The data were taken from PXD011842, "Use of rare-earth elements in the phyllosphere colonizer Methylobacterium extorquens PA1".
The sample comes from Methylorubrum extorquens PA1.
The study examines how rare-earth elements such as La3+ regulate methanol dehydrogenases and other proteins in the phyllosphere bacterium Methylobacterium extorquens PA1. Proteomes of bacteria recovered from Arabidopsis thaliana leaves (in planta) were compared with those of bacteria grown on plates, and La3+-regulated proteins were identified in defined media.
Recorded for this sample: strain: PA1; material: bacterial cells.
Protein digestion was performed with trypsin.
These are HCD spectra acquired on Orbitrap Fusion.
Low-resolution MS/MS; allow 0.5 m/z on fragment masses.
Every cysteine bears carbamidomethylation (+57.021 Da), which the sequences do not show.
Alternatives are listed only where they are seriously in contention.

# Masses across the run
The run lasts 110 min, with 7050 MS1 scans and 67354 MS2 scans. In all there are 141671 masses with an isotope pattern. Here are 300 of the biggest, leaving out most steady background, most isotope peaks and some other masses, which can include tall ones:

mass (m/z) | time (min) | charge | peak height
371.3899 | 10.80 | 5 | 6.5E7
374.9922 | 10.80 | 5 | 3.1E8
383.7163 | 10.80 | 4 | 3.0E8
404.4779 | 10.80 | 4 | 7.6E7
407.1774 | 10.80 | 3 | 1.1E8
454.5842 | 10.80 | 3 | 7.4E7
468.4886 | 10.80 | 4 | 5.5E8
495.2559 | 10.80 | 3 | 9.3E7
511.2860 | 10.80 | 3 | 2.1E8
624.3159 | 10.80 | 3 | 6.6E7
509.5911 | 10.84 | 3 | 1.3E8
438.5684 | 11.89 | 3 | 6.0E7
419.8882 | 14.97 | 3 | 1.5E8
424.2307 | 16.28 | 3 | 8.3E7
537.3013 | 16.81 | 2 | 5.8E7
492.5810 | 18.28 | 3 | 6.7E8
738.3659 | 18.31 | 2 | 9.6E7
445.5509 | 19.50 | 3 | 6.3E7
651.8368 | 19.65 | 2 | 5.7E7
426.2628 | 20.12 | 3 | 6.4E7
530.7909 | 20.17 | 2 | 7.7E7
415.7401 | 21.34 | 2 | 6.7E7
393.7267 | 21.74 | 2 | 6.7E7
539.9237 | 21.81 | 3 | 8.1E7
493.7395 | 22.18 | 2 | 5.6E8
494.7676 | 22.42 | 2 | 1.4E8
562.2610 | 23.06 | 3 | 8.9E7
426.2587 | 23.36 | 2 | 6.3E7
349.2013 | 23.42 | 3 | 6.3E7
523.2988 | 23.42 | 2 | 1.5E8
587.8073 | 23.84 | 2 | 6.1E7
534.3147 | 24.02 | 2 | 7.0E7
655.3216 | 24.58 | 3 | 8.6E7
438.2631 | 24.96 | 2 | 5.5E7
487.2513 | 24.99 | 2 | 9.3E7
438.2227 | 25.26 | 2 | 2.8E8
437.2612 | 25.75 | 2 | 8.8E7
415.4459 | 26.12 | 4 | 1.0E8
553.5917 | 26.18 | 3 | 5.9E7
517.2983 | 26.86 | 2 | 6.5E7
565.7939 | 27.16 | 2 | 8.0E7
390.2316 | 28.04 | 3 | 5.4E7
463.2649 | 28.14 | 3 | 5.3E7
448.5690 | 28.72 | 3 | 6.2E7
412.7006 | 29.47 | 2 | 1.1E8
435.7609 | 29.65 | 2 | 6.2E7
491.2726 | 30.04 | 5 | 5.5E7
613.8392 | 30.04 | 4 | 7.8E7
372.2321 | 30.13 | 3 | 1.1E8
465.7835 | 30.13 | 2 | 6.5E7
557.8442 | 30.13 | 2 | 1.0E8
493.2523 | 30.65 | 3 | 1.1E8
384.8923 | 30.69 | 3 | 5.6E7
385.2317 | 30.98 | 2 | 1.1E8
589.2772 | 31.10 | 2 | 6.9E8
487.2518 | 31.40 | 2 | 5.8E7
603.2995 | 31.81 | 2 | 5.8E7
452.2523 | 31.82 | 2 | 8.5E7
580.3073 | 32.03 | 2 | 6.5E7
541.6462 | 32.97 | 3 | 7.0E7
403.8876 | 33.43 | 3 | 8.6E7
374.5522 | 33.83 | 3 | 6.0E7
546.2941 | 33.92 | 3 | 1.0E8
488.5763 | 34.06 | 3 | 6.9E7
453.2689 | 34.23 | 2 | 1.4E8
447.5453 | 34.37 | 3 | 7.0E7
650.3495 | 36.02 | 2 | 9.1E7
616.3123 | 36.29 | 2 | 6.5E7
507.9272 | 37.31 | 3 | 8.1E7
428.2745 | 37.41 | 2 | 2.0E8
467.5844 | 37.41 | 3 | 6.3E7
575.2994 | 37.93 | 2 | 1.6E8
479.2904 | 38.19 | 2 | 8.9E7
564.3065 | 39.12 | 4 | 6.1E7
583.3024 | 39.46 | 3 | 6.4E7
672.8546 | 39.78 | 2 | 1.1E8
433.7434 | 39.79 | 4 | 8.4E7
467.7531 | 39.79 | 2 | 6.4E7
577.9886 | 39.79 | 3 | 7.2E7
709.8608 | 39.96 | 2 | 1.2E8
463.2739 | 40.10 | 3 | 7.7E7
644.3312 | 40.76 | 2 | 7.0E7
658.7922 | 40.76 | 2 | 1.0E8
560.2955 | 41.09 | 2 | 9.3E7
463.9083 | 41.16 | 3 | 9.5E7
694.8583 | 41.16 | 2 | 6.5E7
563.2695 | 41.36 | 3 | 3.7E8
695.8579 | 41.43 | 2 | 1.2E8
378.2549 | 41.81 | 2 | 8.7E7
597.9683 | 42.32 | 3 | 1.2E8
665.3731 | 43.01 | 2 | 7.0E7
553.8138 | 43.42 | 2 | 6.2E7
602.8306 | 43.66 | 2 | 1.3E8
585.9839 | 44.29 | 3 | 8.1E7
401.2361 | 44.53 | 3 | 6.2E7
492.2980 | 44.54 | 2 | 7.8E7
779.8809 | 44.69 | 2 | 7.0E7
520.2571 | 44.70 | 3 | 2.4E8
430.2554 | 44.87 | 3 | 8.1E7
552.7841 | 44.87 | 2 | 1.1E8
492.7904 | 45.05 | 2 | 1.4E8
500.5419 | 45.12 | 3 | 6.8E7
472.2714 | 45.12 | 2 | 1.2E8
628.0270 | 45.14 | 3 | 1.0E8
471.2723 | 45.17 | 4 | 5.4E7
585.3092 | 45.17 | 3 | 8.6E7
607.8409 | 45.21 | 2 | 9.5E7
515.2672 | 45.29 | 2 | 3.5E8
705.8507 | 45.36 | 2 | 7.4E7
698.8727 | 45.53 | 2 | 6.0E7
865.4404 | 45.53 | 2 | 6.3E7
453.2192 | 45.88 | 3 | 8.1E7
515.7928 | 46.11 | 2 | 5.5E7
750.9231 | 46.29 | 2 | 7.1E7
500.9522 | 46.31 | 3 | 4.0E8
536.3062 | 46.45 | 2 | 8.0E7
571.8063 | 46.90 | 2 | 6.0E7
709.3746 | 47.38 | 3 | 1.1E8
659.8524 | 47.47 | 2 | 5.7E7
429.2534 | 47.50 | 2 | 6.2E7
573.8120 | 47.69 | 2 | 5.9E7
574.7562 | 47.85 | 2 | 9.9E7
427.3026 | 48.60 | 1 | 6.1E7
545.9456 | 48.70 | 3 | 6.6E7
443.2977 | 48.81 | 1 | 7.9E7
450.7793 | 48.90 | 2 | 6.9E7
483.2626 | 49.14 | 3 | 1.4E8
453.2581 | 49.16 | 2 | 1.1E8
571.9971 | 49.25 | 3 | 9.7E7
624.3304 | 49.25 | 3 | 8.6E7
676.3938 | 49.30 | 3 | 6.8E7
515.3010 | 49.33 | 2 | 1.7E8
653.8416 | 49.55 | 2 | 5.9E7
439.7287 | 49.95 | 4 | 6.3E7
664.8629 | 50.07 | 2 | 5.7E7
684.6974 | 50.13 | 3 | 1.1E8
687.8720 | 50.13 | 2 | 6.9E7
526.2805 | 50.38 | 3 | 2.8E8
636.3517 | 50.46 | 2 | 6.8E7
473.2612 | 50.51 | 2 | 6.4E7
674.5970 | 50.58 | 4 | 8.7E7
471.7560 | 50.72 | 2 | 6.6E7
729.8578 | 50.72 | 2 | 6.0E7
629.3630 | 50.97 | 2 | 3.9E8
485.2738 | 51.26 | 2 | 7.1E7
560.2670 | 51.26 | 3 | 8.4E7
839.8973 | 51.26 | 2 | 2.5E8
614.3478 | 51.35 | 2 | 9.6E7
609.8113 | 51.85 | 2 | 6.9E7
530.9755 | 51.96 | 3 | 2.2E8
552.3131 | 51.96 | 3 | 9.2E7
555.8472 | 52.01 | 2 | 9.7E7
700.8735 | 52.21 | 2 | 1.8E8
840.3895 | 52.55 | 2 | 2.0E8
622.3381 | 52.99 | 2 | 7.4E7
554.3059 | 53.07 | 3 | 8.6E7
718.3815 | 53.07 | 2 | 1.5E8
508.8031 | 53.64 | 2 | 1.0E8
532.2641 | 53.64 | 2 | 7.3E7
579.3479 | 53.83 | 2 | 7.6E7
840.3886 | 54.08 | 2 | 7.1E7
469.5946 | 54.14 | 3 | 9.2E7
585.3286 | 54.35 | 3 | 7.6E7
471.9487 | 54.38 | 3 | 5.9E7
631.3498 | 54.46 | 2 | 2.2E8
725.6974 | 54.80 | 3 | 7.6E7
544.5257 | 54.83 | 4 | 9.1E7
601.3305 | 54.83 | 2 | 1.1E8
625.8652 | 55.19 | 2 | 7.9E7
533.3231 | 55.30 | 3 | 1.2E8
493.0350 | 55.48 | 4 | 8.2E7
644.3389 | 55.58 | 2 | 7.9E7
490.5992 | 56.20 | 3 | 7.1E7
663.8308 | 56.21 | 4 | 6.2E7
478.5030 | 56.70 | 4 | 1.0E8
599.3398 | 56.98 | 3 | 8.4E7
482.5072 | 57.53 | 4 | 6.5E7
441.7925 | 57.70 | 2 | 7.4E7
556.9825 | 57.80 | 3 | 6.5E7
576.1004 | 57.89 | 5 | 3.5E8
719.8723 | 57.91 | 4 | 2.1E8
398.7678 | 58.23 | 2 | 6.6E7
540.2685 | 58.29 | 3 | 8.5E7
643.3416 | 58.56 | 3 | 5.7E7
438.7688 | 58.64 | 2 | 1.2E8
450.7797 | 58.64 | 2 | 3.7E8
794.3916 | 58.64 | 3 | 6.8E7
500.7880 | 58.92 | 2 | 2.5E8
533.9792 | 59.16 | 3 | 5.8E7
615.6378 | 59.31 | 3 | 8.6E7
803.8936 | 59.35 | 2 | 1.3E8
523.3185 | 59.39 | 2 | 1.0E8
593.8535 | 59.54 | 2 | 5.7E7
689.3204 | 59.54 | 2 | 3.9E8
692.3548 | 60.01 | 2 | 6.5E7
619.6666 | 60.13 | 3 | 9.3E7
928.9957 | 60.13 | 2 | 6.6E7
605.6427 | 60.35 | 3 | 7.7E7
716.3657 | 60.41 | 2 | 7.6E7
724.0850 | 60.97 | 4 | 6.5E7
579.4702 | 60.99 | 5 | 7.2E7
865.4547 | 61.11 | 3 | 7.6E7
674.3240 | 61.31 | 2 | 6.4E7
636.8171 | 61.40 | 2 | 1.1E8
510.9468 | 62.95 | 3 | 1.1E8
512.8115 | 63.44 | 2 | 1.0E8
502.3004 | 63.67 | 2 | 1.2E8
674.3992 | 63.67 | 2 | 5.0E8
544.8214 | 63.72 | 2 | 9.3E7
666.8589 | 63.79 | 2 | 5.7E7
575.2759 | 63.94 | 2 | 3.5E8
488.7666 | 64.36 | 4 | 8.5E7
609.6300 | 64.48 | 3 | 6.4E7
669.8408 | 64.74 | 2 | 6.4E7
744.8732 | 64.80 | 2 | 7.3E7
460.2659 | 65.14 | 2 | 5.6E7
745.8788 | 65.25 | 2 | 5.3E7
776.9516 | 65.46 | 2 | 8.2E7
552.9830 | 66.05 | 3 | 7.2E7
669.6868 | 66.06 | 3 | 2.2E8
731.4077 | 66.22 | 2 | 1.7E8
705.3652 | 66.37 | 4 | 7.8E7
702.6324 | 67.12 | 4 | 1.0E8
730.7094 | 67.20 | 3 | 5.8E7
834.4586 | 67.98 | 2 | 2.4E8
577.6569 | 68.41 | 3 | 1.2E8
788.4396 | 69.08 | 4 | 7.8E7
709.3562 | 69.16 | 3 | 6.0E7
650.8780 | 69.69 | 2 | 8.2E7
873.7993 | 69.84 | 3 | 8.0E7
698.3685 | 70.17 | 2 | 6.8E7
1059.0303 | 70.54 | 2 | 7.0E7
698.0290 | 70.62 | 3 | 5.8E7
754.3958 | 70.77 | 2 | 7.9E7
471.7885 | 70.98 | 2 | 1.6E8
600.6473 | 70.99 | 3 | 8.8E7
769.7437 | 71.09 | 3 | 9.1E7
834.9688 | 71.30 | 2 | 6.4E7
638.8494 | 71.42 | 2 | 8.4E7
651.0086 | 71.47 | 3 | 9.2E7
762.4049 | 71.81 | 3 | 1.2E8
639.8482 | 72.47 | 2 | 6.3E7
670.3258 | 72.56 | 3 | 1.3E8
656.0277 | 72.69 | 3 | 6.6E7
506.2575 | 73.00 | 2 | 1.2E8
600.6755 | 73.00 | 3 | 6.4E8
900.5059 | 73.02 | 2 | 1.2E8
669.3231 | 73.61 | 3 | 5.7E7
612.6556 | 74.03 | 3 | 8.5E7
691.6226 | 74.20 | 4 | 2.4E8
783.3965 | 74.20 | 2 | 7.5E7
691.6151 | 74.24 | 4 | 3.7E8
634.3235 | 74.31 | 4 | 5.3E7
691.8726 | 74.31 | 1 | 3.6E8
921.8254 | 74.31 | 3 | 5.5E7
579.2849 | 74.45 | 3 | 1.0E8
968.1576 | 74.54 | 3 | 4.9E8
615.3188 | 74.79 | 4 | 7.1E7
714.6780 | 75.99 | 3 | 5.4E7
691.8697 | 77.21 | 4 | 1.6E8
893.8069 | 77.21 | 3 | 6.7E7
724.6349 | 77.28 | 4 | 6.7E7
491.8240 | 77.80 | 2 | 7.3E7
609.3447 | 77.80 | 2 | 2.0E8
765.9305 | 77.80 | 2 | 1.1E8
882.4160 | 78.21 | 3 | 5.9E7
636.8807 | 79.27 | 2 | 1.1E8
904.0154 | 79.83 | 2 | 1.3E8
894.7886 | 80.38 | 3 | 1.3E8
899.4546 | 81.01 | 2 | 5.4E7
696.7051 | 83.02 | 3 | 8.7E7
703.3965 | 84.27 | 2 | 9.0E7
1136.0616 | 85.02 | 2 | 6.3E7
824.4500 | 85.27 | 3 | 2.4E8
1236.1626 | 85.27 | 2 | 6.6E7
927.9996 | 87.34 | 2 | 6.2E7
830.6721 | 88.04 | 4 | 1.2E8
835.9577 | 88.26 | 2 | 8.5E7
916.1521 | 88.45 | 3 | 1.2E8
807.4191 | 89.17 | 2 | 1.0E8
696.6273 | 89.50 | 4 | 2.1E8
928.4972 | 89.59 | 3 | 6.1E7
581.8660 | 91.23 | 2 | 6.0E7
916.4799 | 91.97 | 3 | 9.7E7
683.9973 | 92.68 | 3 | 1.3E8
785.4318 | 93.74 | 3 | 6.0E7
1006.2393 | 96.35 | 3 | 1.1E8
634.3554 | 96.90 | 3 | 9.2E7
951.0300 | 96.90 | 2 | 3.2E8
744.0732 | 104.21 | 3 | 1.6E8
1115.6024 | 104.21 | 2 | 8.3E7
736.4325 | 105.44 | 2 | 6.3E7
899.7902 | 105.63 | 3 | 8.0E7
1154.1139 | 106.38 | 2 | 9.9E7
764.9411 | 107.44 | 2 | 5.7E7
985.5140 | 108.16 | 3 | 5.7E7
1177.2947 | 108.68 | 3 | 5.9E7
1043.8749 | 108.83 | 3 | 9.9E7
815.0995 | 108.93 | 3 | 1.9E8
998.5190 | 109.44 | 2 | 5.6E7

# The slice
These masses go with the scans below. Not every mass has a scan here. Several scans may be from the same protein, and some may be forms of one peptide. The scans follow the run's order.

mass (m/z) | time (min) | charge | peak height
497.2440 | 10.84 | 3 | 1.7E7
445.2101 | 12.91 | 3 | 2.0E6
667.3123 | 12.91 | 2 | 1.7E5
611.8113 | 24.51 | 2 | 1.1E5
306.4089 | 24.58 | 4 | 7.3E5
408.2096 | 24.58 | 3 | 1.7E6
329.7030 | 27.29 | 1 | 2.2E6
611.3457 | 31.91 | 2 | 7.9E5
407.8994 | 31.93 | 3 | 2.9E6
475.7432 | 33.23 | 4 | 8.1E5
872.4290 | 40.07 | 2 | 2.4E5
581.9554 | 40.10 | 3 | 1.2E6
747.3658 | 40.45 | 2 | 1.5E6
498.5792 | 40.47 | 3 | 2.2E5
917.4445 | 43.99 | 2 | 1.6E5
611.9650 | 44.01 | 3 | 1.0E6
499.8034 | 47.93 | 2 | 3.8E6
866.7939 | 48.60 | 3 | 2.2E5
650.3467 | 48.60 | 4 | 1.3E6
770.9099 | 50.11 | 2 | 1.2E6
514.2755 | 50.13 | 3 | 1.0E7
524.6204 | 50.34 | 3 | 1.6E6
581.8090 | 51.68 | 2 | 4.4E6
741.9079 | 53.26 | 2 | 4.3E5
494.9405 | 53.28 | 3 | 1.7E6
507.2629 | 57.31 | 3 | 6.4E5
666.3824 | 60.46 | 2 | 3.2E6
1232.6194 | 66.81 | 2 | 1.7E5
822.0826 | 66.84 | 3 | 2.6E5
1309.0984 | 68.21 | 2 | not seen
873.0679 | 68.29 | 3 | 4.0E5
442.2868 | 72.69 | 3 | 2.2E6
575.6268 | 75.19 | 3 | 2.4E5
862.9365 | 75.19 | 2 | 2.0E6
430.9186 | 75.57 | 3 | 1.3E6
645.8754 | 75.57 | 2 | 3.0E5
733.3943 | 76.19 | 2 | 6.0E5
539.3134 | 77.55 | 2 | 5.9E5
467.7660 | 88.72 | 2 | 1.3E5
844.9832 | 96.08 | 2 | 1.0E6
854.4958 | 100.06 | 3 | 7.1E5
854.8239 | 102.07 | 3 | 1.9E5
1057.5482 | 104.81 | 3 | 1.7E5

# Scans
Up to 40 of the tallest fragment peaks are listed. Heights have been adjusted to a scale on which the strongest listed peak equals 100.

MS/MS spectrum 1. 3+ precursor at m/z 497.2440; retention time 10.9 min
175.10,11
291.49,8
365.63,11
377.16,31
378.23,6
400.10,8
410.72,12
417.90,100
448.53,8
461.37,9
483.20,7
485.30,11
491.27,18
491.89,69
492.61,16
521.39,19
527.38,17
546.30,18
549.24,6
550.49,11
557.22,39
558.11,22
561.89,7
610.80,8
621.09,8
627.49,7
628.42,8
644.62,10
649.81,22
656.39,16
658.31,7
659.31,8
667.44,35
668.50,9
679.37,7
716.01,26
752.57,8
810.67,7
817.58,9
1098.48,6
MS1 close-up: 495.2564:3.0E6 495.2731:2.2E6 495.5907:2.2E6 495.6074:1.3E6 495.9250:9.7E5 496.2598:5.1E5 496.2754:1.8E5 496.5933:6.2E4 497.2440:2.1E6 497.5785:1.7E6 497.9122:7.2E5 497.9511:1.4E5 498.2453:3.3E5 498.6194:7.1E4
Best hit: RLEQEGREDMAR
Match probability: 99%
Marked peaks: 175.10 y1, 377.16 y3, 378.23 y3 isotope, 417.90 y7^2, 527.38 b4, 546.30 y9^2, 557.22 b9^2, 610.80 y10^2, 621.09 y5, 628.42 a5, 656.39 b5, 667.44 y11^2

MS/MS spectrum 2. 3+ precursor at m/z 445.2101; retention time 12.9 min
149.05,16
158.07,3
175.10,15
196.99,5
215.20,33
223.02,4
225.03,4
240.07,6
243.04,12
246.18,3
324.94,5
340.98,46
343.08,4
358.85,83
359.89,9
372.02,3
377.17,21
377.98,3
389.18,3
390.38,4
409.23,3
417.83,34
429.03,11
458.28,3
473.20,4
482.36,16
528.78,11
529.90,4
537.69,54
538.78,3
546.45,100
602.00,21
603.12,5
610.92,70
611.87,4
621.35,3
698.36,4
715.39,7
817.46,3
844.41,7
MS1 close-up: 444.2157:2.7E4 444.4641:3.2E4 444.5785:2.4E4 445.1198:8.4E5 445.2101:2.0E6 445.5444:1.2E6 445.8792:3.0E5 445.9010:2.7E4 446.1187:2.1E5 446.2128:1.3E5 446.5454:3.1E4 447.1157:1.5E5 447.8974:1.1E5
Relative to scan 1, the neutral mass is about 156.10 Da lighter. Recurring here: that scan's y1, y3, y5, y7^2, y9^2 and y10^2.
Best hit: LEQEGREDMAR
Match probability: 99%
Marked peaks: 158.07 y1-17, 175.10 y1, 215.20 a2, 225.03 b2-18, 243.04 b2, 246.18 y2, 343.08 a3, 377.17 y3, 377.98 y3 isotope, 389.18 y6^2, 417.83 y7^2, 482.36 y8^2, 546.45 y9^2, 602.00 y10-18^2, 610.92 y10^2, 621.35 y5

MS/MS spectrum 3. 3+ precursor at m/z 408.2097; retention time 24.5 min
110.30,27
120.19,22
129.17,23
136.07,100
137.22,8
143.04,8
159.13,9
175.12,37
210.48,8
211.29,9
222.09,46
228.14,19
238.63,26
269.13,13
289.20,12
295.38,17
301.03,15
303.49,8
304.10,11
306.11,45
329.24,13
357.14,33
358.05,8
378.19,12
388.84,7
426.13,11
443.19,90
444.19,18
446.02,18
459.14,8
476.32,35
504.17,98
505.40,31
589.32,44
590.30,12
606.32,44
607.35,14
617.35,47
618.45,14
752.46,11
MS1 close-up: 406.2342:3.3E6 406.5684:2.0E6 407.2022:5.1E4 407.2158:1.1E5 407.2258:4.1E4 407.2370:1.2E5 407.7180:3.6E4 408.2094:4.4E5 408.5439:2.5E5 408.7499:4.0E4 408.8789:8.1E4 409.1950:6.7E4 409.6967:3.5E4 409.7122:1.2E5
Best hit: AREFIYHMR
Match probability: 99%
Marked peaks: 120.19 immonium F, 136.07 immonium Y, 175.12 y1, 222.09 y3^2, 228.14 b2, 304.10 y4^2, 306.11 y2, 329.24 a3, 357.14 b3, 358.05 b3 isotope, 426.13 y3-17, 443.19 y3, 444.19 y3 isotope, 459.14 b7^2, 504.17 b4, 606.32 y4, 607.35 y4 isotope, 617.35 b5, 618.45 b5 isotope

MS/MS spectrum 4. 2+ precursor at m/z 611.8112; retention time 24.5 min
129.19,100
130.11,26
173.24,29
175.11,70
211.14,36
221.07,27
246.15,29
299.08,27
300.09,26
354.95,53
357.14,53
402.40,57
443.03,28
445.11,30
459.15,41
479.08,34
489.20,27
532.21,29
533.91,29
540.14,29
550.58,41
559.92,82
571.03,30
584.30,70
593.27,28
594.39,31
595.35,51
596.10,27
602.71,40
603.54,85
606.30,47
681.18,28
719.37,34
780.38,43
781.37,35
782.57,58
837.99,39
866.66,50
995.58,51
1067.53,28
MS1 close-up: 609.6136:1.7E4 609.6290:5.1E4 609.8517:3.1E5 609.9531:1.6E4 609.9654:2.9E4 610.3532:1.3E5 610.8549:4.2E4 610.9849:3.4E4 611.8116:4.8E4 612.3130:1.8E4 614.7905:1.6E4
Same neutral mass as scan 3, in a different charge state and at about the same time. The peaks in common include scan 3's b3, y1, y3 and y4.
Best hit: AREFIYHMR
Match probability: 99%
Marked peaks: 175.11 y1, 211.14 b2-17, 357.14 b3, 443.03 y3, 489.20 y7-18^2, 602.71 p-18^2, 606.30 y4, 719.37 y5, 780.38 b6, 995.58 y7

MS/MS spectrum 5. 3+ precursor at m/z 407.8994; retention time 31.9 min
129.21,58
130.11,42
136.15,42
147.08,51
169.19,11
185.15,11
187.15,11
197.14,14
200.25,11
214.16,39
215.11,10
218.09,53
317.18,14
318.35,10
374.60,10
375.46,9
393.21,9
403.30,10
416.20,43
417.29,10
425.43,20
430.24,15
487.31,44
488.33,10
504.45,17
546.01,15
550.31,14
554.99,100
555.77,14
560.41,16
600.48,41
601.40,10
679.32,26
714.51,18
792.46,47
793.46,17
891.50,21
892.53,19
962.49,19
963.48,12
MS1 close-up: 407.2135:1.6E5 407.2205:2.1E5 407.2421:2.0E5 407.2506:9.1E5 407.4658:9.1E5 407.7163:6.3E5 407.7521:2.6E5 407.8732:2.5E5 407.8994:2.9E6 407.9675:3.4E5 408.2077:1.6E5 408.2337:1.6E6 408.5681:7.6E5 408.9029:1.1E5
Best hit: ITRYEELVAK
Match probability: 99%
Marked peaks: 136.15 immonium Y, 147.08 y1, 187.15 a2, 197.14 b2-18, 218.09 y2, 317.18 y3, 430.24 y4, 504.45 y8^2, 546.01 y9-18^2, 554.99 y9^2, 792.46 b6, 793.46 b6 isotope

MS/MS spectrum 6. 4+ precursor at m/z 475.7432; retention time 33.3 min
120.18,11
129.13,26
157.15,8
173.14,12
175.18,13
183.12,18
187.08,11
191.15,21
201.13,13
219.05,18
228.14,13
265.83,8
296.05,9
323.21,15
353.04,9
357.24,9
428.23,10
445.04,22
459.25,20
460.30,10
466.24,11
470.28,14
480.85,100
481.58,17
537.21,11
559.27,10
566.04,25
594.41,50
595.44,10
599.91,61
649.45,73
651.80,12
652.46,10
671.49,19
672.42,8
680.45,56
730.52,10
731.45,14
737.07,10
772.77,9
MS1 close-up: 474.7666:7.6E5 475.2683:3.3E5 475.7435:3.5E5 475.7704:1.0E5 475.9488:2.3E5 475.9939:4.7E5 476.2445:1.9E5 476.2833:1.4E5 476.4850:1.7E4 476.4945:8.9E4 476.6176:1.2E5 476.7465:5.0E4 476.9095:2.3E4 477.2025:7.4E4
Best hit: GAVEALGDGGLAEDDRAKR
Match probability: 99%
Marked peaks: 129.13 b2, 157.15 y1-18, 175.18 y1, 228.14 b3, 265.83 y4^2, 323.21 y5^2, 428.23 b5, 480.85 y8^2, 537.21 y9^2, 566.04 y10^2, 594.41 y11^2, 651.80 y12^2, 680.45 y13^2, 737.07 y14^2, 772.77 y15^2

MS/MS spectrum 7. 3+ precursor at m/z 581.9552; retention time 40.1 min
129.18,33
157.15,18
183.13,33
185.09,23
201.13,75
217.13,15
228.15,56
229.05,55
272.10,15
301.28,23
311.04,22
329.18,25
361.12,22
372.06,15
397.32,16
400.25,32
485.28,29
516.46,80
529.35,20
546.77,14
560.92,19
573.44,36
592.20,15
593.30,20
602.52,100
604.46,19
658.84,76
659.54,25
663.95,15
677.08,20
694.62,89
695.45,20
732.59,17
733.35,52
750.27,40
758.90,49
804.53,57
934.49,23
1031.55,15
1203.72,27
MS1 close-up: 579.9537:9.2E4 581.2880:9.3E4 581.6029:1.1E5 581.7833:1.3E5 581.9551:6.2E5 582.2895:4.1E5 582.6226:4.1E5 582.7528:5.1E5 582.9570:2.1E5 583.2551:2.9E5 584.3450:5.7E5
Relative to scan 6, the neutral mass is about 156.10 Da lighter. The peaks in common include scan 6's b2 and b3. Shifted by that mass, divided by the ion's charge: that scan's y11^2 to 516.46 (y10^2 here), y13^2 to 602.52 (y12^2 here), y14^2 to 658.84 (y13^2 here), y15^2 to 694.62 (y14^2 here).
Best hit: GAVEALGDGGLAEDDRAK
Match probability: 99%
Marked peaks: 129.18 b2, 228.15 b3, 329.18 a4, 516.46 y10^2, 602.52 y12^2, 604.46 y5, 658.84 y13^2, 677.08 b15-18^2, 694.62 y14^2, 733.35 y6, 758.90 y15^2, 804.53 y7, 1031.55 y10, 1203.72 y12

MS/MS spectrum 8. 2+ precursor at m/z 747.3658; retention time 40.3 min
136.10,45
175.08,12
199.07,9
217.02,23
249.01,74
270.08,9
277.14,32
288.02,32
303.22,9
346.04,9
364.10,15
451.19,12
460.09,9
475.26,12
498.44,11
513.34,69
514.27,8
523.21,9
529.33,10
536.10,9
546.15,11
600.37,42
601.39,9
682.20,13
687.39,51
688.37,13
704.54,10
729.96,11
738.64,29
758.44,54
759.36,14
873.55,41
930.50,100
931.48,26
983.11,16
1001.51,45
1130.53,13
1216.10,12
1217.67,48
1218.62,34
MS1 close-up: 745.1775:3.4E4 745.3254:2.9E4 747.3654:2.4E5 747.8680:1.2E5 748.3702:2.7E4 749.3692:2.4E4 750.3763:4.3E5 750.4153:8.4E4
Best hit: LYSEAGDASSPLQR
Match probability: 99%
Marked peaks: 136.10 immonium Y, 175.08 y1, 277.14 b2, 303.22 y2, 346.04 b3-18, 364.10 b3, 475.26 b4-18, 513.34 y4, 514.27 y4 isotope, 546.15 b5-18, 600.37 y5, 601.39 y5 isotope, 687.39 y6, 688.37 y6 isotope, 738.64 p-18^2, 758.44 y7, 759.36 y7 isotope, 873.55 y8, 930.50 y9, 931.48 y9 isotope, 1001.51 y10, 1130.53 y11, 1217.67 y12, 1218.62 y12 isotope

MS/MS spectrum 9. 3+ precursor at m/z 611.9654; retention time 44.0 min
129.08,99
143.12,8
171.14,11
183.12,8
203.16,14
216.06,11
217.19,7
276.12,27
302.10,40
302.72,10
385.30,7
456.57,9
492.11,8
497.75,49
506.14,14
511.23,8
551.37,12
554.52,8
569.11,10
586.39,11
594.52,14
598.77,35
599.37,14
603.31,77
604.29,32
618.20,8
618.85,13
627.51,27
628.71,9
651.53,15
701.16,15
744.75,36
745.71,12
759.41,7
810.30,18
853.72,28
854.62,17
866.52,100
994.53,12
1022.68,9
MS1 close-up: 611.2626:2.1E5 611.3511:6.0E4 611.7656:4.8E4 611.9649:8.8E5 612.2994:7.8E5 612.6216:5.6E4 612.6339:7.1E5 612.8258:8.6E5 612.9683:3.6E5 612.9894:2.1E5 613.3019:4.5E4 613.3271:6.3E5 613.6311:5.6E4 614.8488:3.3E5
Best hit: GASMSFGPPKDGVPTETR
Match probability: 99%
Marked peaks: 129.08 b2, 203.16 y3^2, 216.06 b3, 276.12 y2, 302.10 y5^2, 506.14 y4, 598.77 y11^2, 603.31 y5, 604.29 y5 isotope, 618.20 y12-18^2, 627.51 y12^2, 701.16 y13^2, 744.75 y14^2, 759.41 y7, 810.30 y15^2, 853.72 y16^2

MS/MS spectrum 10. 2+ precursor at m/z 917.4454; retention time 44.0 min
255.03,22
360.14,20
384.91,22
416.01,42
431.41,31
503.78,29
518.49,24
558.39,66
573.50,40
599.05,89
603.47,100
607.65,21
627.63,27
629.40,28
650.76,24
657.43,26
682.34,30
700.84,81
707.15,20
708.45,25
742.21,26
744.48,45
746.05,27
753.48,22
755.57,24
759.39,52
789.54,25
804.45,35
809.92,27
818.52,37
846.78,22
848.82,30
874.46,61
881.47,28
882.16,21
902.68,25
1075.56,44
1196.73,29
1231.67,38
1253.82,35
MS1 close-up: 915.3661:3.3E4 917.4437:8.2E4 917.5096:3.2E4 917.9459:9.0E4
Same neutral mass as scan 9, in a different charge state and at about the same time. The peaks in common include that scan's y5, y7, y11^2, y12^2, y13^2, y14^2 and y15^2.
Best hit: GASMSFGPPKDGVPTETR
Match probability: 90%
Marked peaks: 599.05 y11^2, 603.47 y5, 627.63 y12^2, 700.84 y13^2, 744.48 y14^2, 759.39 y7, 809.92 y15^2, 874.46 y8, 1075.56 b11, 1196.73 y11, 1231.67 b13, 1253.82 y12

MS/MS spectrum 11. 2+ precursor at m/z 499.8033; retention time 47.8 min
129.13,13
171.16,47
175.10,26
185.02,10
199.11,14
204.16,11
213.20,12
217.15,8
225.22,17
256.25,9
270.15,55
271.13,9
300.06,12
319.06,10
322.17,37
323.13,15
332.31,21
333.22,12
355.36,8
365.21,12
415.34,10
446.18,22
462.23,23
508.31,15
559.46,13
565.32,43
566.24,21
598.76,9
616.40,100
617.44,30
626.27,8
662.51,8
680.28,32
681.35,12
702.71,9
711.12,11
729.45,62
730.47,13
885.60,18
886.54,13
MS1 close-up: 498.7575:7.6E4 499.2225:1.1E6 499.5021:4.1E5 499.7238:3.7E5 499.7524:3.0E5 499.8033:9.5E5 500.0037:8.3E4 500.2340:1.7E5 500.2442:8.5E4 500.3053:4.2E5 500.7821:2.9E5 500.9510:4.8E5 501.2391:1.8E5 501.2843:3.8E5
Best hit: IGVLGINGAGK
Match probability: 99%
Marked peaks: 129.13 y1-18, 171.16 b2, 204.16 y2, 270.15 b3, 332.31 y4, 355.36 a4, 365.21 b4-18 or y8^2, 446.18 y5, 559.46 y6, 616.40 y7, 617.44 y7 isotope, 729.45 y8, 730.47 y8 isotope, 885.60 y10, 886.54 y10 isotope

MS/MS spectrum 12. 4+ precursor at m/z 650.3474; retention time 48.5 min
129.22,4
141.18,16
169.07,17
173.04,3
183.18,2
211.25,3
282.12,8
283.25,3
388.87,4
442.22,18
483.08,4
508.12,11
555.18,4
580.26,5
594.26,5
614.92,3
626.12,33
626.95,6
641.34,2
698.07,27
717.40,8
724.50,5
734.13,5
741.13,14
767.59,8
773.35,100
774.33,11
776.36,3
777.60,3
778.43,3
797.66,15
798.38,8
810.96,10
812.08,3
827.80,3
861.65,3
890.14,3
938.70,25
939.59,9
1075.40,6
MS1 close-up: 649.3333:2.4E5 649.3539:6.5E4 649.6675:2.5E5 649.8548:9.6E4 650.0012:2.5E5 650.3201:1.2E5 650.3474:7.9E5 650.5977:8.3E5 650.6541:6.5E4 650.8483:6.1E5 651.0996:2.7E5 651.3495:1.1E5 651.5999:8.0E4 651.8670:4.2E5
Best hit: APLPAGTDPGKGAAPAPDLQEAELRR
Match probability: 90%
Marked peaks: 141.18 a2, 169.07 b2, 282.12 b3, 508.12 y8^2, 580.26 a7, 626.12 y18^3, 698.07 y12^2 or y20^3, 717.40 y21^3, 724.50 y13-18^2, 741.13 y22^3, 773.35 y6, 774.33 y6 isotope, 797.66 y15^2, 810.96 y24^3, 861.65 y16^2, 890.14 y17^2, 938.70 y18^2

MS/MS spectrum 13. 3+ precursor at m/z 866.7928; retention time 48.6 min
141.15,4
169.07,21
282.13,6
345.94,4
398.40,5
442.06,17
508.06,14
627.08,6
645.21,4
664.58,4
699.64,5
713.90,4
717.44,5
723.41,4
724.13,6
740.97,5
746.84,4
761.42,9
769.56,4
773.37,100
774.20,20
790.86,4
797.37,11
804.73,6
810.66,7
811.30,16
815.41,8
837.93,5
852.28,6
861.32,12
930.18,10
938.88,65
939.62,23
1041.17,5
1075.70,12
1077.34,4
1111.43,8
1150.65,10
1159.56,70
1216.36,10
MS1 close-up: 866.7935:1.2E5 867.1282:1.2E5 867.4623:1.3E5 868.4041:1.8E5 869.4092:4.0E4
Same neutral mass as scan 12, at another charge and at about the same time. The peaks in common include that scan's b2, b3, y6, y8^2, y15^2, y18^2 and y22^3.
Best hit: APLPAGTDPGKGAAPAPDLQEAELRR
Match probability: 90%
Marked peaks: 141.15 a2, 169.07 b2, 282.13 b3, 508.06 y8^2, 664.58 y19^3, 723.41 b8, 740.97 y22^3, 773.37 y6, 774.20 y6 isotope, 797.37 y15^2, 938.88 y18^2, 1111.43 y9-18, 1159.56 y23^2

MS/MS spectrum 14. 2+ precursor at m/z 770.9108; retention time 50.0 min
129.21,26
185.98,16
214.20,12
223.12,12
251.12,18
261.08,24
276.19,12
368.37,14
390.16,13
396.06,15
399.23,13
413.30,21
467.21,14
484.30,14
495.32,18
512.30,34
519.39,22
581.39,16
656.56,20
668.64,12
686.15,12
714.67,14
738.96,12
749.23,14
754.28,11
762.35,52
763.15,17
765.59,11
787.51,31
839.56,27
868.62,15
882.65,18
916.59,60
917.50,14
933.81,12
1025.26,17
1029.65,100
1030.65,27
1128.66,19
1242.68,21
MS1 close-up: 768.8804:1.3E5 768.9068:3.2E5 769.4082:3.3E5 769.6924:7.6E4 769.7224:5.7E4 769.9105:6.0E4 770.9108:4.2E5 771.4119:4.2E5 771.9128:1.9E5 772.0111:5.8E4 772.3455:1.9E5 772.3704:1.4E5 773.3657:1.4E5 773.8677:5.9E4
Best hit: LGQNVIEFEHLNK
Match probability: 99%
Marked peaks: 129.21 y1-18, 413.30 b4, 484.30 a5, 495.32 b5-17, 512.30 b5, 686.15 y11^2, 714.67 y12^2, 762.35 p-18^2, 787.51 y6, 916.59 y7, 917.50 y7 isotope, 1029.65 y8, 1128.66 y9, 1242.68 y10

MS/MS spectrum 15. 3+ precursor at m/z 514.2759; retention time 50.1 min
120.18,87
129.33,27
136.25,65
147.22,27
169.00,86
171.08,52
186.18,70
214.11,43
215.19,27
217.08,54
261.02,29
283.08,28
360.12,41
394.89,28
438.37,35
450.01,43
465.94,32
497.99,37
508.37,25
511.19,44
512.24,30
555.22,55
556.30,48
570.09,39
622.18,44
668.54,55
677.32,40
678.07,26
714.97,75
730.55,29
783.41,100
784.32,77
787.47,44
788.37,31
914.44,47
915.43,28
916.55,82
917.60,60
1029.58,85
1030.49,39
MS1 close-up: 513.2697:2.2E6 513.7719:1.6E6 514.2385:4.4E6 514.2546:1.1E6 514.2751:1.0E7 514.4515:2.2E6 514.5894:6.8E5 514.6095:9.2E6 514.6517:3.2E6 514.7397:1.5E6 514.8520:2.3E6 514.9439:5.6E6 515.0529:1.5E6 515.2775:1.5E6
Same neutral mass as scan 14, at another charge and at about the same time. Recurring here: scan 14's y6, y7 and y8.
Best hit: LGQNVIEFEHLNK
Match probability: 99%
Marked peaks: 120.18 immonium F, 147.22 y1, 171.08 b2, 261.02 y2, 508.37 p-18^3, 511.19 y4, 622.18 y10^2, 787.47 y6, 916.55 y7, 917.60 y7 isotope, 1029.58 y8

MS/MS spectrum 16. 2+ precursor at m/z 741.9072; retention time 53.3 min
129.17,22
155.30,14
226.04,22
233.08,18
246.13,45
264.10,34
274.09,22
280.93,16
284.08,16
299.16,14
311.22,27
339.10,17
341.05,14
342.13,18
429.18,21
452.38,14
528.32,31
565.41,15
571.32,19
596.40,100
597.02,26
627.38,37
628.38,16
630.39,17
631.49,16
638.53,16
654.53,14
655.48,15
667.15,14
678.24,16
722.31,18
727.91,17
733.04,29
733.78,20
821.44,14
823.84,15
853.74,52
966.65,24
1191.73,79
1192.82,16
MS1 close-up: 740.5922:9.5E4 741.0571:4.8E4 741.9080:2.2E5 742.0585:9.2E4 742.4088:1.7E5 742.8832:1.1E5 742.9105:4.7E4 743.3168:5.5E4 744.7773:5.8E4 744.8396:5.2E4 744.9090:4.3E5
Best hit: QYPGAILIVTHDR
Match probability: 99%
Marked peaks: 264.10 a2, 274.09 b2-18, 429.18 b4-17, 528.32 y4, 596.40 y11^2, 627.38 y5, 628.38 y5 isotope, 630.39 b6, 678.24 y12^2, 733.04 p-18^2, 853.74 y7, 966.65 y8, 1191.73 y11, 1192.82 y11 isotope

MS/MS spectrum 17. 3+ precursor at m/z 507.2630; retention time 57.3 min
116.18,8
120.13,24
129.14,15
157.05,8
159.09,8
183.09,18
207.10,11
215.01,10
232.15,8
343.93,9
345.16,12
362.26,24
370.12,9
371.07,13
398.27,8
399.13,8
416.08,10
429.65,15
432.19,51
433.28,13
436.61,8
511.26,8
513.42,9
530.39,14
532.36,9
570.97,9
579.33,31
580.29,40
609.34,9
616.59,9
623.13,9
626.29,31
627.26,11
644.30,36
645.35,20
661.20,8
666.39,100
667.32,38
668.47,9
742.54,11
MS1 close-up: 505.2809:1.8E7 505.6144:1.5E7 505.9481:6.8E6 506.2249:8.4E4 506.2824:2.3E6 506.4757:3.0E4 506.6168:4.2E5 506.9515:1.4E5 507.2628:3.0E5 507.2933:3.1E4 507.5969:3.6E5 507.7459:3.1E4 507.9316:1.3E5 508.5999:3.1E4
Best hit: EVKGDDPLSFSIGR
Match probability: 99%
Marked peaks: 120.13 immonium F, 157.05 y1-18, 232.15 y2, 345.16 y3, 362.26 b7-18^2, 371.07 b7^2, 432.19 y4, 433.28 y4 isotope, 511.26 b5-18, 579.33 y5, 626.29 b6-18, 644.30 b6, 645.35 b6 isotope, 666.39 y6, 667.32 y6 isotope

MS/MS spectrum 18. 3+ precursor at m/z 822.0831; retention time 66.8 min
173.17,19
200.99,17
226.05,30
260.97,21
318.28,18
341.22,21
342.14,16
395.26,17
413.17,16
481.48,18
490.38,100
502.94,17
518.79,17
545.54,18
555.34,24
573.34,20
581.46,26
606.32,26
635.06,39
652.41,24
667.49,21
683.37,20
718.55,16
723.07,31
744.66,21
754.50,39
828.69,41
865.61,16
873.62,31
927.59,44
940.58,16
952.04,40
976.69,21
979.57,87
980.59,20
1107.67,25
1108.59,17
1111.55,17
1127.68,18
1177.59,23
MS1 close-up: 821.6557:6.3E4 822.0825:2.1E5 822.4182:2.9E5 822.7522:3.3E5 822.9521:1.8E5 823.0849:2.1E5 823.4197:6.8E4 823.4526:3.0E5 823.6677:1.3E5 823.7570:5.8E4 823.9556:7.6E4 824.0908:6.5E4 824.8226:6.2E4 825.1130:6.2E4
Best hit: ISELTAAGATLTVEGAPQAGSGSYGR
Match probability: 90%
Marked peaks: 173.17 a2, 395.26 y3, 490.38 y10^2, 683.37 y7, 754.50 y8, 952.04 y21-18^2, 979.57 y10, 980.59 y10 isotope, 1107.67 y12, 1108.59 y12 isotope

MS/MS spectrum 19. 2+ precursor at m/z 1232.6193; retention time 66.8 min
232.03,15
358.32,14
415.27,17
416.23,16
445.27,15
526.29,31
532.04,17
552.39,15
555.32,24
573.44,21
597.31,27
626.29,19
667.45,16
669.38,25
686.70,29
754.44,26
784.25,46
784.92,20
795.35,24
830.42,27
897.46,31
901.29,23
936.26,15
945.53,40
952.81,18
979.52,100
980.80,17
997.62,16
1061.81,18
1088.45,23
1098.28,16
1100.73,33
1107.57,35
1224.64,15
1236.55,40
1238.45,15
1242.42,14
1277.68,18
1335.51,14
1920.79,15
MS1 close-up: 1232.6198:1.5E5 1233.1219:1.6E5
Same neutral mass as scan 18, in a different charge state and at about the same time. The peaks in common include that scan's y8, y10 and y12.
Best hit: ISELTAAGATLTVEGAPQAGSGSYGR
Match probability: 90%
Marked peaks: 232.03 y2, 415.27 a4, 526.29 b5-18, 597.31 b6-18, 626.29 y6, 669.38 b7-17, 754.44 y8, 897.46 b10-18, 979.52 y10, 1107.57 y12, 1236.55 y13, 1335.51 y14, 1920.79 y21

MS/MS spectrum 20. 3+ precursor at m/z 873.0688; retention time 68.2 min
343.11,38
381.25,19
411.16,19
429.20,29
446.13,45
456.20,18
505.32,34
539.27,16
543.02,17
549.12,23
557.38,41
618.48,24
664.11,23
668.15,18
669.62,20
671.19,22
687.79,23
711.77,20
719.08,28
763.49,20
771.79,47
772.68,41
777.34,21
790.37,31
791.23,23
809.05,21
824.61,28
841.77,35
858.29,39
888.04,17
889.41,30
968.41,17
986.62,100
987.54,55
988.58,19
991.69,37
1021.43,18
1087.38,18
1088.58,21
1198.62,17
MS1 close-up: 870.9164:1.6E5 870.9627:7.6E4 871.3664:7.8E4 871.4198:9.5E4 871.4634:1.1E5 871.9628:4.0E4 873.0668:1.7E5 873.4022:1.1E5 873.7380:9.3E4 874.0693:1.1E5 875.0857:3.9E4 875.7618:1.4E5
Best hit: VDQAMEALGCPSDEQPVATLSGGER
Match probability: 90%
Marked peaks: 343.11 b3, 505.32 y5, 618.48 y6, 687.79 b13^2, 719.08 y7, 771.79 y15^2, 790.37 y8, 858.29 b8, 889.41 y9, 968.41 y10-18, 986.62 y10, 987.54 y10 isotope, 991.69 b19-18^2

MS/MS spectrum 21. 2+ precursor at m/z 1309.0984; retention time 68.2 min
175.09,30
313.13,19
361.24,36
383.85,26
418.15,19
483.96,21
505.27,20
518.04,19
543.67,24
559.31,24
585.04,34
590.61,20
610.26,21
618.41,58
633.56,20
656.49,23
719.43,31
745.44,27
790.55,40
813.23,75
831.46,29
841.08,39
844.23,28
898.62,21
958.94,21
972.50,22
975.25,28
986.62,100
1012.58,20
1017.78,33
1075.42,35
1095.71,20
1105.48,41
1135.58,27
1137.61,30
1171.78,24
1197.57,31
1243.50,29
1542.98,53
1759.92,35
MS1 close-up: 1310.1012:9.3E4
The same neutral mass as scan 20, at another charge and at about the same time. Recurring here: scan 20's y5, y6, y7, y8 and y10.
Best hit: VDQAMEALGCPSDEQPVATLSGGER
Match probability: 99%
Marked peaks: 175.09 y1, 361.24 y3, 418.15 y4, 505.27 y5, 618.41 y6, 656.49 b6-18, 719.43 y7, 745.44 b7, 790.55 y8, 898.62 b9-17, 972.50 y19^2, 986.62 y10, 1075.42 b10, 1243.50 y12, 1542.98 y15, 1759.92 y17

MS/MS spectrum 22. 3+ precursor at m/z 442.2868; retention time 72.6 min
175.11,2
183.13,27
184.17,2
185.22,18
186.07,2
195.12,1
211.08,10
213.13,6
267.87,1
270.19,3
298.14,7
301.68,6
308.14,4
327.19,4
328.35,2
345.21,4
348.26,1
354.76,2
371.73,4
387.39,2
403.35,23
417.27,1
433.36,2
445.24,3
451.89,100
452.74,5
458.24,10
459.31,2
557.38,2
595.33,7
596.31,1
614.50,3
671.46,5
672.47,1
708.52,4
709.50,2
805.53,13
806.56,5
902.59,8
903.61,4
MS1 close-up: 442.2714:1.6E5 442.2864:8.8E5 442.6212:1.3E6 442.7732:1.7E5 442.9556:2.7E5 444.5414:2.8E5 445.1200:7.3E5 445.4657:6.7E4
Best hit: LVPLPPLHIGLR
Match probability: 99%
Marked peaks: 175.11 y1, 185.22 a2, 213.13 b2, 270.19 y2-18, 298.14 y5^2, 327.19 y3-18, 345.21 y3, 354.76 y6^2, 403.35 y7^2, 451.89 y8^2, 458.24 y4, 459.31 y4 isotope, 595.33 y5, 596.31 y5 isotope, 708.52 y6, 709.50 y6 isotope, 805.53 y7, 806.56 y7 isotope, 902.59 y8, 903.61 y8 isotope

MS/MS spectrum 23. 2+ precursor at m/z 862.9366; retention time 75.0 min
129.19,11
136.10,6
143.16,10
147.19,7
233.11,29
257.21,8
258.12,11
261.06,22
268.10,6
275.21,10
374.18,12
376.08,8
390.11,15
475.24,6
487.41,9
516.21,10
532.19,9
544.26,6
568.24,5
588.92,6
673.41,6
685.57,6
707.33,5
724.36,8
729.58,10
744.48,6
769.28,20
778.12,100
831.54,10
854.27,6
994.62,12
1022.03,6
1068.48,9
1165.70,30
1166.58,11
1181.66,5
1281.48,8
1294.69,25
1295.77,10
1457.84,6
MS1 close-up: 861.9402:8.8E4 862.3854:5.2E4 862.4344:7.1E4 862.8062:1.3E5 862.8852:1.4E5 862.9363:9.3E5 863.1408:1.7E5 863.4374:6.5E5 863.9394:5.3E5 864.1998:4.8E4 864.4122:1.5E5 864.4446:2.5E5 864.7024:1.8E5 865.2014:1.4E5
Best hit: GIPYEGNYSAWLVQK
Match probability: 99%
Marked peaks: 129.19 y1-18, 136.10 immonium Y, 143.16 a2, 147.19 y1, 257.21 y2-18, 258.12 y2-17, 268.10 b3, 275.21 y2, 374.18 y3, 487.41 y4, 532.19 a5, 673.41 y5, 729.58 y12^2, 744.48 y6, 778.12 y13^2, 831.54 y7, 994.62 y8, 1165.70 y10, 1166.58 y10 isotope, 1294.69 y11, 1295.77 y11 isotope, 1457.84 y12

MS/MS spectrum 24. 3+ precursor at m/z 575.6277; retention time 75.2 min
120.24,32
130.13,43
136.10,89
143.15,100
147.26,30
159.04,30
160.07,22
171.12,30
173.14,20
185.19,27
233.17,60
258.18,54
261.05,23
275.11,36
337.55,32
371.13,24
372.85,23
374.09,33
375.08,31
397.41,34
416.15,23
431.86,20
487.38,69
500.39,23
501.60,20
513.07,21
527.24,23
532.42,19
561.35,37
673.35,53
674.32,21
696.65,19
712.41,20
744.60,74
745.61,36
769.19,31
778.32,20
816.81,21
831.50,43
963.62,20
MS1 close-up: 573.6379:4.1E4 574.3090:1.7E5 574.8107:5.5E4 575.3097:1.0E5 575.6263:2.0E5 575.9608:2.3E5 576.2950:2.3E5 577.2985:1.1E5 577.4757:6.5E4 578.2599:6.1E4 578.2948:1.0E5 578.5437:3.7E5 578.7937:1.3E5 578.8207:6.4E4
Same neutral mass as scan 23, at another charge and at about the same time. Recurring here: scan 23's y1, y2, y3, y4, y5, y6, y7 and y13^2.
Best hit: GIPYEGNYSAWLVQK
Match probability: 99%
Marked peaks: 136.10 immonium Y, 143.15 a2, 147.26 y1, 159.04 immonium W, 171.12 b2, 275.11 y2, 372.85 y6^2, 374.09 y3, 416.15 y7^2, 487.38 y4, 527.24 b10^2, 673.35 y5, 674.32 y5 isotope, 744.60 y6, 745.61 y6 isotope, 778.32 y13^2, 831.50 y7

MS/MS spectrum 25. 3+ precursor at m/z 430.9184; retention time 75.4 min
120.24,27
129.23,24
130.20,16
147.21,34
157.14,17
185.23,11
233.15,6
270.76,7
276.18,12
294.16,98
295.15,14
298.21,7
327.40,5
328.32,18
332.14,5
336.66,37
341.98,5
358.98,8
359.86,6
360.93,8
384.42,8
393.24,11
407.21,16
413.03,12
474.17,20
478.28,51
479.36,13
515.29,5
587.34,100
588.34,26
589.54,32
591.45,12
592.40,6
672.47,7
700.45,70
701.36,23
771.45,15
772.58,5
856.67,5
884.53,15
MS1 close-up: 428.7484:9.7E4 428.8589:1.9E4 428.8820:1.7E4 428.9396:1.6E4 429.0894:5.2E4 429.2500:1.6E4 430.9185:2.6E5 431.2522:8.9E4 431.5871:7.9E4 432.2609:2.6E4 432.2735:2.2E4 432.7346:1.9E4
Best hit: LSRDDLLAIFK
Match probability: 99%
Marked peaks: 120.24 immonium F, 129.23 y1-18, 147.21 y1, 276.18 y2-18, 294.16 y2 or b5^2, 393.24 y10^3, 407.21 b7^2 or y3, 478.28 y4, 479.36 y4 isotope, 587.34 b5, 588.34 b5 isotope, 589.54 y10^2, 591.45 y5, 592.40 y5 isotope, 700.45 b6, 701.36 b6 isotope, 884.53 b8

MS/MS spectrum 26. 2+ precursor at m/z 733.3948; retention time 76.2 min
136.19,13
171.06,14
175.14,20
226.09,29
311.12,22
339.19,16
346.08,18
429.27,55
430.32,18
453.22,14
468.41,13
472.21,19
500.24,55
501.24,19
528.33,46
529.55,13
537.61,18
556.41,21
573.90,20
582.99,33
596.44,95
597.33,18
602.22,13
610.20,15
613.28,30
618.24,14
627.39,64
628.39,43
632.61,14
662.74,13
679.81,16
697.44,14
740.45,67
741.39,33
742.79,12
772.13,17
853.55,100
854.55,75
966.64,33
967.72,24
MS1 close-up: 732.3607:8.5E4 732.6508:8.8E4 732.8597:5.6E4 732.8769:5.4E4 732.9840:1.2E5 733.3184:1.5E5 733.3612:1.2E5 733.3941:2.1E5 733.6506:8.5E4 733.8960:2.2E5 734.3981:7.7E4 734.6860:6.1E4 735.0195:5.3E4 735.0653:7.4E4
Against scan 16, this peptide measures about 17.02 Da lighter. The peaks in common include that scan's y4, y5, y7, y8 and y11^2. Shifted by that mass: that scan's b6 to 613.28.
Best hit: [Gln->pyro-Glu]-QYPGAILIVTHDR
Match probability: 99%
Marked peaks: 136.19 immonium Y, 175.14 y1, 429.27 b4, 430.32 b4 isotope, 472.21 a5, 500.24 b5, 501.24 b5 isotope, 528.33 y4, 596.44 y11^2, 613.28 b6, 627.39 y5, 740.45 y6, 741.39 y6 isotope, 853.55 y7, 966.64 y8, 967.72 y8 isotope

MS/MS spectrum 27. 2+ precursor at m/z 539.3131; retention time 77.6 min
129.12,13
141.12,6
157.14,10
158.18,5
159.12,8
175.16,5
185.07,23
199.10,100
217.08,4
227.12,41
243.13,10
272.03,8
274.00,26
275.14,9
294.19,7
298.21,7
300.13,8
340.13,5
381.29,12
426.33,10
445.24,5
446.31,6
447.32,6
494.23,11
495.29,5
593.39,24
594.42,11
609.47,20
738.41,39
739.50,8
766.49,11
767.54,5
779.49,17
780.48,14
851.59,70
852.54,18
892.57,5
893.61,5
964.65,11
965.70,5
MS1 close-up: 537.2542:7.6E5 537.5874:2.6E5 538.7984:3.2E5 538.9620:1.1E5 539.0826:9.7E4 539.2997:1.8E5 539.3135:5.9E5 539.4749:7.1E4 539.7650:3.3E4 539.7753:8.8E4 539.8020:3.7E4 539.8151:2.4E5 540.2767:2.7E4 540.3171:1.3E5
Best hit: LLIEDLSFK
Match probability: 99%
Marked peaks: 129.12 y1-18, 199.10 a2, 227.12 b2, 294.19 y2, 340.13 b3, 381.29 y3, 426.33 y7^2, 494.23 y4, 609.47 y5, 738.41 y6, 739.50 y6 isotope, 766.49 b7-18, 767.54 b7-18 isotope, 851.59 y7, 852.54 y7 isotope, 964.65 y8, 965.70 y8 isotope

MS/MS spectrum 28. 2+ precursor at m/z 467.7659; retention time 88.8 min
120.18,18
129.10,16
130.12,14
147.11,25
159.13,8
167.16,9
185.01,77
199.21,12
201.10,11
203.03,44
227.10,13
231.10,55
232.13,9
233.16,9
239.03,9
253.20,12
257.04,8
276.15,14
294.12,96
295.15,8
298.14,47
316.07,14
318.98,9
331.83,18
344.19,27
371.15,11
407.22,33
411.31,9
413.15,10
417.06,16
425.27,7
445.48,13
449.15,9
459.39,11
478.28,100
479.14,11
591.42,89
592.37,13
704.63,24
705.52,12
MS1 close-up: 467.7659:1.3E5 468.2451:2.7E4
Against scan 25, the neutral mass is about 356.22 Da lighter. Shared peaks include that scan's y1, y4 and y5. Moved by the same mass: that scan's b5 to 231.10 (b2 here), b6 to 344.19 (b3 here).
Best hit: DDLLAIFK
Match probability: 99%
Marked peaks: 120.18 immonium F, 129.10 y1-18, 147.11 y1, 203.03 a2, 231.10 b2, 276.15 y2-18, 294.12 y2, 316.07 a3, 344.19 b3, 407.22 y3, 478.28 y4, 479.14 y4 isotope, 591.42 y5, 592.37 y5 isotope, 704.63 y6, 705.52 y6 isotope

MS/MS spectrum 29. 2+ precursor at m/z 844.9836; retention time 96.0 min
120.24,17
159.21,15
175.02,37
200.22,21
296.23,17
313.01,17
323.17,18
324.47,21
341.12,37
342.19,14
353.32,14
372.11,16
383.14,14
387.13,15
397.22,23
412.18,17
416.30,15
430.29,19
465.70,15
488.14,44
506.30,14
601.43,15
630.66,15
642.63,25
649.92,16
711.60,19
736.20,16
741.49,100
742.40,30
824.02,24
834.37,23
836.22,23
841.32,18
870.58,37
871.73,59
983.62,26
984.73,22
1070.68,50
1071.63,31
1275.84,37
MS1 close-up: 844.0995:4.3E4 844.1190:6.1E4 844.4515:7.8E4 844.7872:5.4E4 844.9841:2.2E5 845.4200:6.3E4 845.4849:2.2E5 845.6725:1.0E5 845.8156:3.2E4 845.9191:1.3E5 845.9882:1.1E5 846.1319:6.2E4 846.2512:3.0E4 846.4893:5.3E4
Best hit: LSLTGFSLEPTIAALR
Match probability: 90%
Marked peaks: 120.24 immonium F, 175.02 y1, 296.23 b3-18, 341.12 y3-18, 397.22 b4-18, 430.29 y4, 601.43 b6-18, 741.49 y7, 742.40 y7 isotope, 836.22 p-18^2, 870.58 y8, 983.62 y9, 1070.68 y10, 1071.63 y10 isotope

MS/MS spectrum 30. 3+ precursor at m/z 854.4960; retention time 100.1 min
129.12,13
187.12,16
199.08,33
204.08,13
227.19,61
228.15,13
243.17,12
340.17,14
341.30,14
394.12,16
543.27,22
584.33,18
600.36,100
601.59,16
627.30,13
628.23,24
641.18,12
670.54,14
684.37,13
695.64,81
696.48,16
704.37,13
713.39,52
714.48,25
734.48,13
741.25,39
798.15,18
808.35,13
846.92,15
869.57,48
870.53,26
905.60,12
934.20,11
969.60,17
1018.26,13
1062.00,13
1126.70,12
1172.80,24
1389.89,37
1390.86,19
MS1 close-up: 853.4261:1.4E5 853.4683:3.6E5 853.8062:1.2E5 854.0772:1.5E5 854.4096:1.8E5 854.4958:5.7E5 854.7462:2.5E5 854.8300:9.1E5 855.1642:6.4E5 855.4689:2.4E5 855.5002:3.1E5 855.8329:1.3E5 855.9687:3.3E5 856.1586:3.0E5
Best hit: LLIEDLSFKLPPGGIVGVIGPNGAGK
Match probability: 90%
Marked peaks: 129.12 y1-18, 187.12 y2-17, 199.08 a2, 204.08 y2, 227.19 b2, 340.17 b3, 543.27 y6, 584.33 b5, 600.36 y7, 684.37 b12^2, 695.64 y16^2, 713.39 y8, 714.48 y8 isotope, 741.25 b14^2, 846.92 b16^2, 869.57 y10, 870.53 y10 isotope, 1172.80 b10, 1389.89 y16, 1390.86 y16 isotope

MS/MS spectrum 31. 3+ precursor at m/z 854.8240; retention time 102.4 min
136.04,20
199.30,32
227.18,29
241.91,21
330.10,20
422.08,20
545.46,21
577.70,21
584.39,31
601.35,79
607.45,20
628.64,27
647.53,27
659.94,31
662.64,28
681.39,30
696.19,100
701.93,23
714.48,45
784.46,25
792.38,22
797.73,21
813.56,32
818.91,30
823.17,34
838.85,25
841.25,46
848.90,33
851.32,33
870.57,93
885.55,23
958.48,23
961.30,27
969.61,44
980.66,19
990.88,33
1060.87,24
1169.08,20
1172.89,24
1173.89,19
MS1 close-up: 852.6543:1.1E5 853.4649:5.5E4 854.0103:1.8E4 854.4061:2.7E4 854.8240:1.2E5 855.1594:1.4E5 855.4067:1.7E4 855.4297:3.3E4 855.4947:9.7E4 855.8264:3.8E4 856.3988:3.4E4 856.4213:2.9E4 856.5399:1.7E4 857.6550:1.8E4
Against scan 30, this peptide measures about 0.98 Da heavier. The peaks in common include scan 30's b2, b5 and b10.
Best hit: LLIEDLSFKLPPGGIVGVIGPN[Deamidated]GAGK
Match probability: 75%
Alternative assignments: anything else (prob. 25%)
Marked peaks: 199.30 a2, 227.18 b2, 584.39 b5, 601.35 y7, 647.53 y15^2, 696.19 y16^2, 714.48 y8, 784.46 b7, 797.73 b15^2, 813.56 y9, 848.90 p-18^3, 870.57 y10, 969.61 y11, 1169.08 y24^2, 1172.89 b10, 1173.89 b10 isotope

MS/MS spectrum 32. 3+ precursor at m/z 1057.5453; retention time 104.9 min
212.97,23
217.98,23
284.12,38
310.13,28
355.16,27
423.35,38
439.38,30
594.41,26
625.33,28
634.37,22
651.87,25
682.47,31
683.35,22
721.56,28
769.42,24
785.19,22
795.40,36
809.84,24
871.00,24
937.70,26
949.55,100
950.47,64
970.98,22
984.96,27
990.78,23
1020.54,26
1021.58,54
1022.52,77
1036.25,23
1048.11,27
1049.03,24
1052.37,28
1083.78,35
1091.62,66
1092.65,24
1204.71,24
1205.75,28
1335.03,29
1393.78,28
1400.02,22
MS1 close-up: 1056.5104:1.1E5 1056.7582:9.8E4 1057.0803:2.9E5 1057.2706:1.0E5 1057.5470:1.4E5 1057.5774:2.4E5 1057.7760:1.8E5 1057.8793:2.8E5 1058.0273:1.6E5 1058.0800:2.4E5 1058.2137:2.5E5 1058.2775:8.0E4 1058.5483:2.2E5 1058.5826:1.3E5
Best hit: none found

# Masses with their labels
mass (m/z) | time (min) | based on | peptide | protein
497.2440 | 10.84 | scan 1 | RLEQEGREDMAR | ettA
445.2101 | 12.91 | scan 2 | LEQEGREDMAR | ettA
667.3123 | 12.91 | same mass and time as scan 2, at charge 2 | LEQEGREDMAR | ettA
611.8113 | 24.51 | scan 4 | AREFIYHMR | ettA
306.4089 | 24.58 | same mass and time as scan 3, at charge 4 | AREFIYHMR | ettA
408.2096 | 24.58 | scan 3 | AREFIYHMR | ettA
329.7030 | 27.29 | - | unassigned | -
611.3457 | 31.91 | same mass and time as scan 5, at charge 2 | ITRYEELVAK | ettA
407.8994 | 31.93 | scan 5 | ITRYEELVAK | ettA
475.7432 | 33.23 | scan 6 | GAVEALGDGGLAEDDRAKR | AsmA-like C-terminal domain-containing protein (A0AAX3WAH9)
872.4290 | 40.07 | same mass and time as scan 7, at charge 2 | GAVEALGDGGLAEDDRAK | AsmA-like C-terminal domain-containing protein (A0AAX3WAH9)
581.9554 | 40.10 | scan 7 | GAVEALGDGGLAEDDRAK | AsmA-like C-terminal domain-containing protein (A0AAX3WAH9)
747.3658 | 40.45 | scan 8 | LYSEAGDASSPLQR | AsmA-like C-terminal domain-containing protein (A0AAX3WAH9)
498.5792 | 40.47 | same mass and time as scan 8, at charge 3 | LYSEAGDASSPLQR | AsmA-like C-terminal domain-containing protein (A0AAX3WAH9)
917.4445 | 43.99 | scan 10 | GASMSFGPPKDGVPTETR | AsmA-like C-terminal domain-containing protein (A0AAX3WAH9)
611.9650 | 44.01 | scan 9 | GASMSFGPPKDGVPTETR | AsmA-like C-terminal domain-containing protein (A0AAX3WAH9)
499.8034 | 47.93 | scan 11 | IGVLGINGAGK | ettA
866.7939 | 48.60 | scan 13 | APLPAGTDPGKGAAPAPDLQEAELRR | AsmA-like C-terminal domain-containing protein (A0AAX3WAH9)
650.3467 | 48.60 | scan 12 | APLPAGTDPGKGAAPAPDLQEAELRR | AsmA-like C-terminal domain-containing protein (A0AAX3WAH9)
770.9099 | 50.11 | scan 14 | LGQNVIEFEHLNK | ettA
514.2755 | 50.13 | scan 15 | LGQNVIEFEHLNK | ettA
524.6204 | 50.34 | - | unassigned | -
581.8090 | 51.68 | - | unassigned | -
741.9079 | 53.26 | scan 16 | QYPGAILIVTHDR | ettA
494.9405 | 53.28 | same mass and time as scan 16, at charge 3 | QYPGAILIVTHDR | ettA
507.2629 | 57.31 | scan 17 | EVKGDDPLSFSIGR | AsmA-like C-terminal domain-containing protein (A0AAX3WAH9)
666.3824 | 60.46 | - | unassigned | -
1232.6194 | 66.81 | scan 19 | ISELTAAGATLTVEGAPQAGSGSYGR | AsmA-like C-terminal domain-containing protein (A0AAX3WAH9)
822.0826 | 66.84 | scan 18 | ISELTAAGATLTVEGAPQAGSGSYGR | AsmA-like C-terminal domain-containing protein (A0AAX3WAH9)
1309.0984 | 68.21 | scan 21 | VDQAMEALGCPSDEQPVATLSGGER | ettA
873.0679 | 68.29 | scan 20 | VDQAMEALGCPSDEQPVATLSGGER | ettA
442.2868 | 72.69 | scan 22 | LVPLPPLHIGLR | AsmA-like C-terminal domain-containing protein (A0AAX3WAH9)
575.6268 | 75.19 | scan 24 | GIPYEGNYSAWLVQK | ettA
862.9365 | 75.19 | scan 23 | GIPYEGNYSAWLVQK | ettA
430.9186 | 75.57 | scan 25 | LSRDDLLAIFK | AsmA-like C-terminal domain-containing protein (A0AAX3WAH9)
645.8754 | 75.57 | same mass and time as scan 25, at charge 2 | LSRDDLLAIFK | AsmA-like C-terminal domain-containing protein (A0AAX3WAH9)
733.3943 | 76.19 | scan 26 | [Gln->pyro-Glu]-QYPGAILIVTHDR | ettA
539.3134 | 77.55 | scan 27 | LLIEDLSFK | ettA
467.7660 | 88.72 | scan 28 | DDLLAIFK | AsmA-like C-terminal domain-containing protein (A0AAX3WAH9)
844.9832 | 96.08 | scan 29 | LSLTGFSLEPTIAALR | AsmA-like C-terminal domain-containing protein (A0AAX3WAH9)
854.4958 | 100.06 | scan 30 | LLIEDLSFKLPPGGIVGVIGPNGAGK | ettA
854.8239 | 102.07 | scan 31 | LLIEDLSFKLPPGGIVGVIGPN[Deamidated]GAGK (uncertain) | ettA, if the peptide is right
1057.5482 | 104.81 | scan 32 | unassigned | -

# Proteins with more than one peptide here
- Scans 1, 2, 3, 4, 5, 11, 14, 15, 16, 20, 21, 23, 24, 26, 27 and 30: 11 peptides of Energy-dependent translational throttle protein EttA (ettA, A0A1S1P0Y7, Methylorubrum extorquens). These scans cover residues 2-10, 36-46, 139-163, 202-214, 232-246, 249-260, 286-295, 314-326 and 332-357 of its 550 residues. Scan 31 may belong here too.
- Scans 6, 7, 8, 9, 10, 12, 13, 17, 18, 19, 22, 25, 28 and 29: 11 peptides of AsmA-like C-terminal domain-containing protein (KEC54_18655, A0AAX3WAH9, Methylorubrum extorquens). These scans cover residues 71-81, 140-165, 179-192, 233-251, 279-292, 322-337, 342-367 and 404-433 of its 632 residues.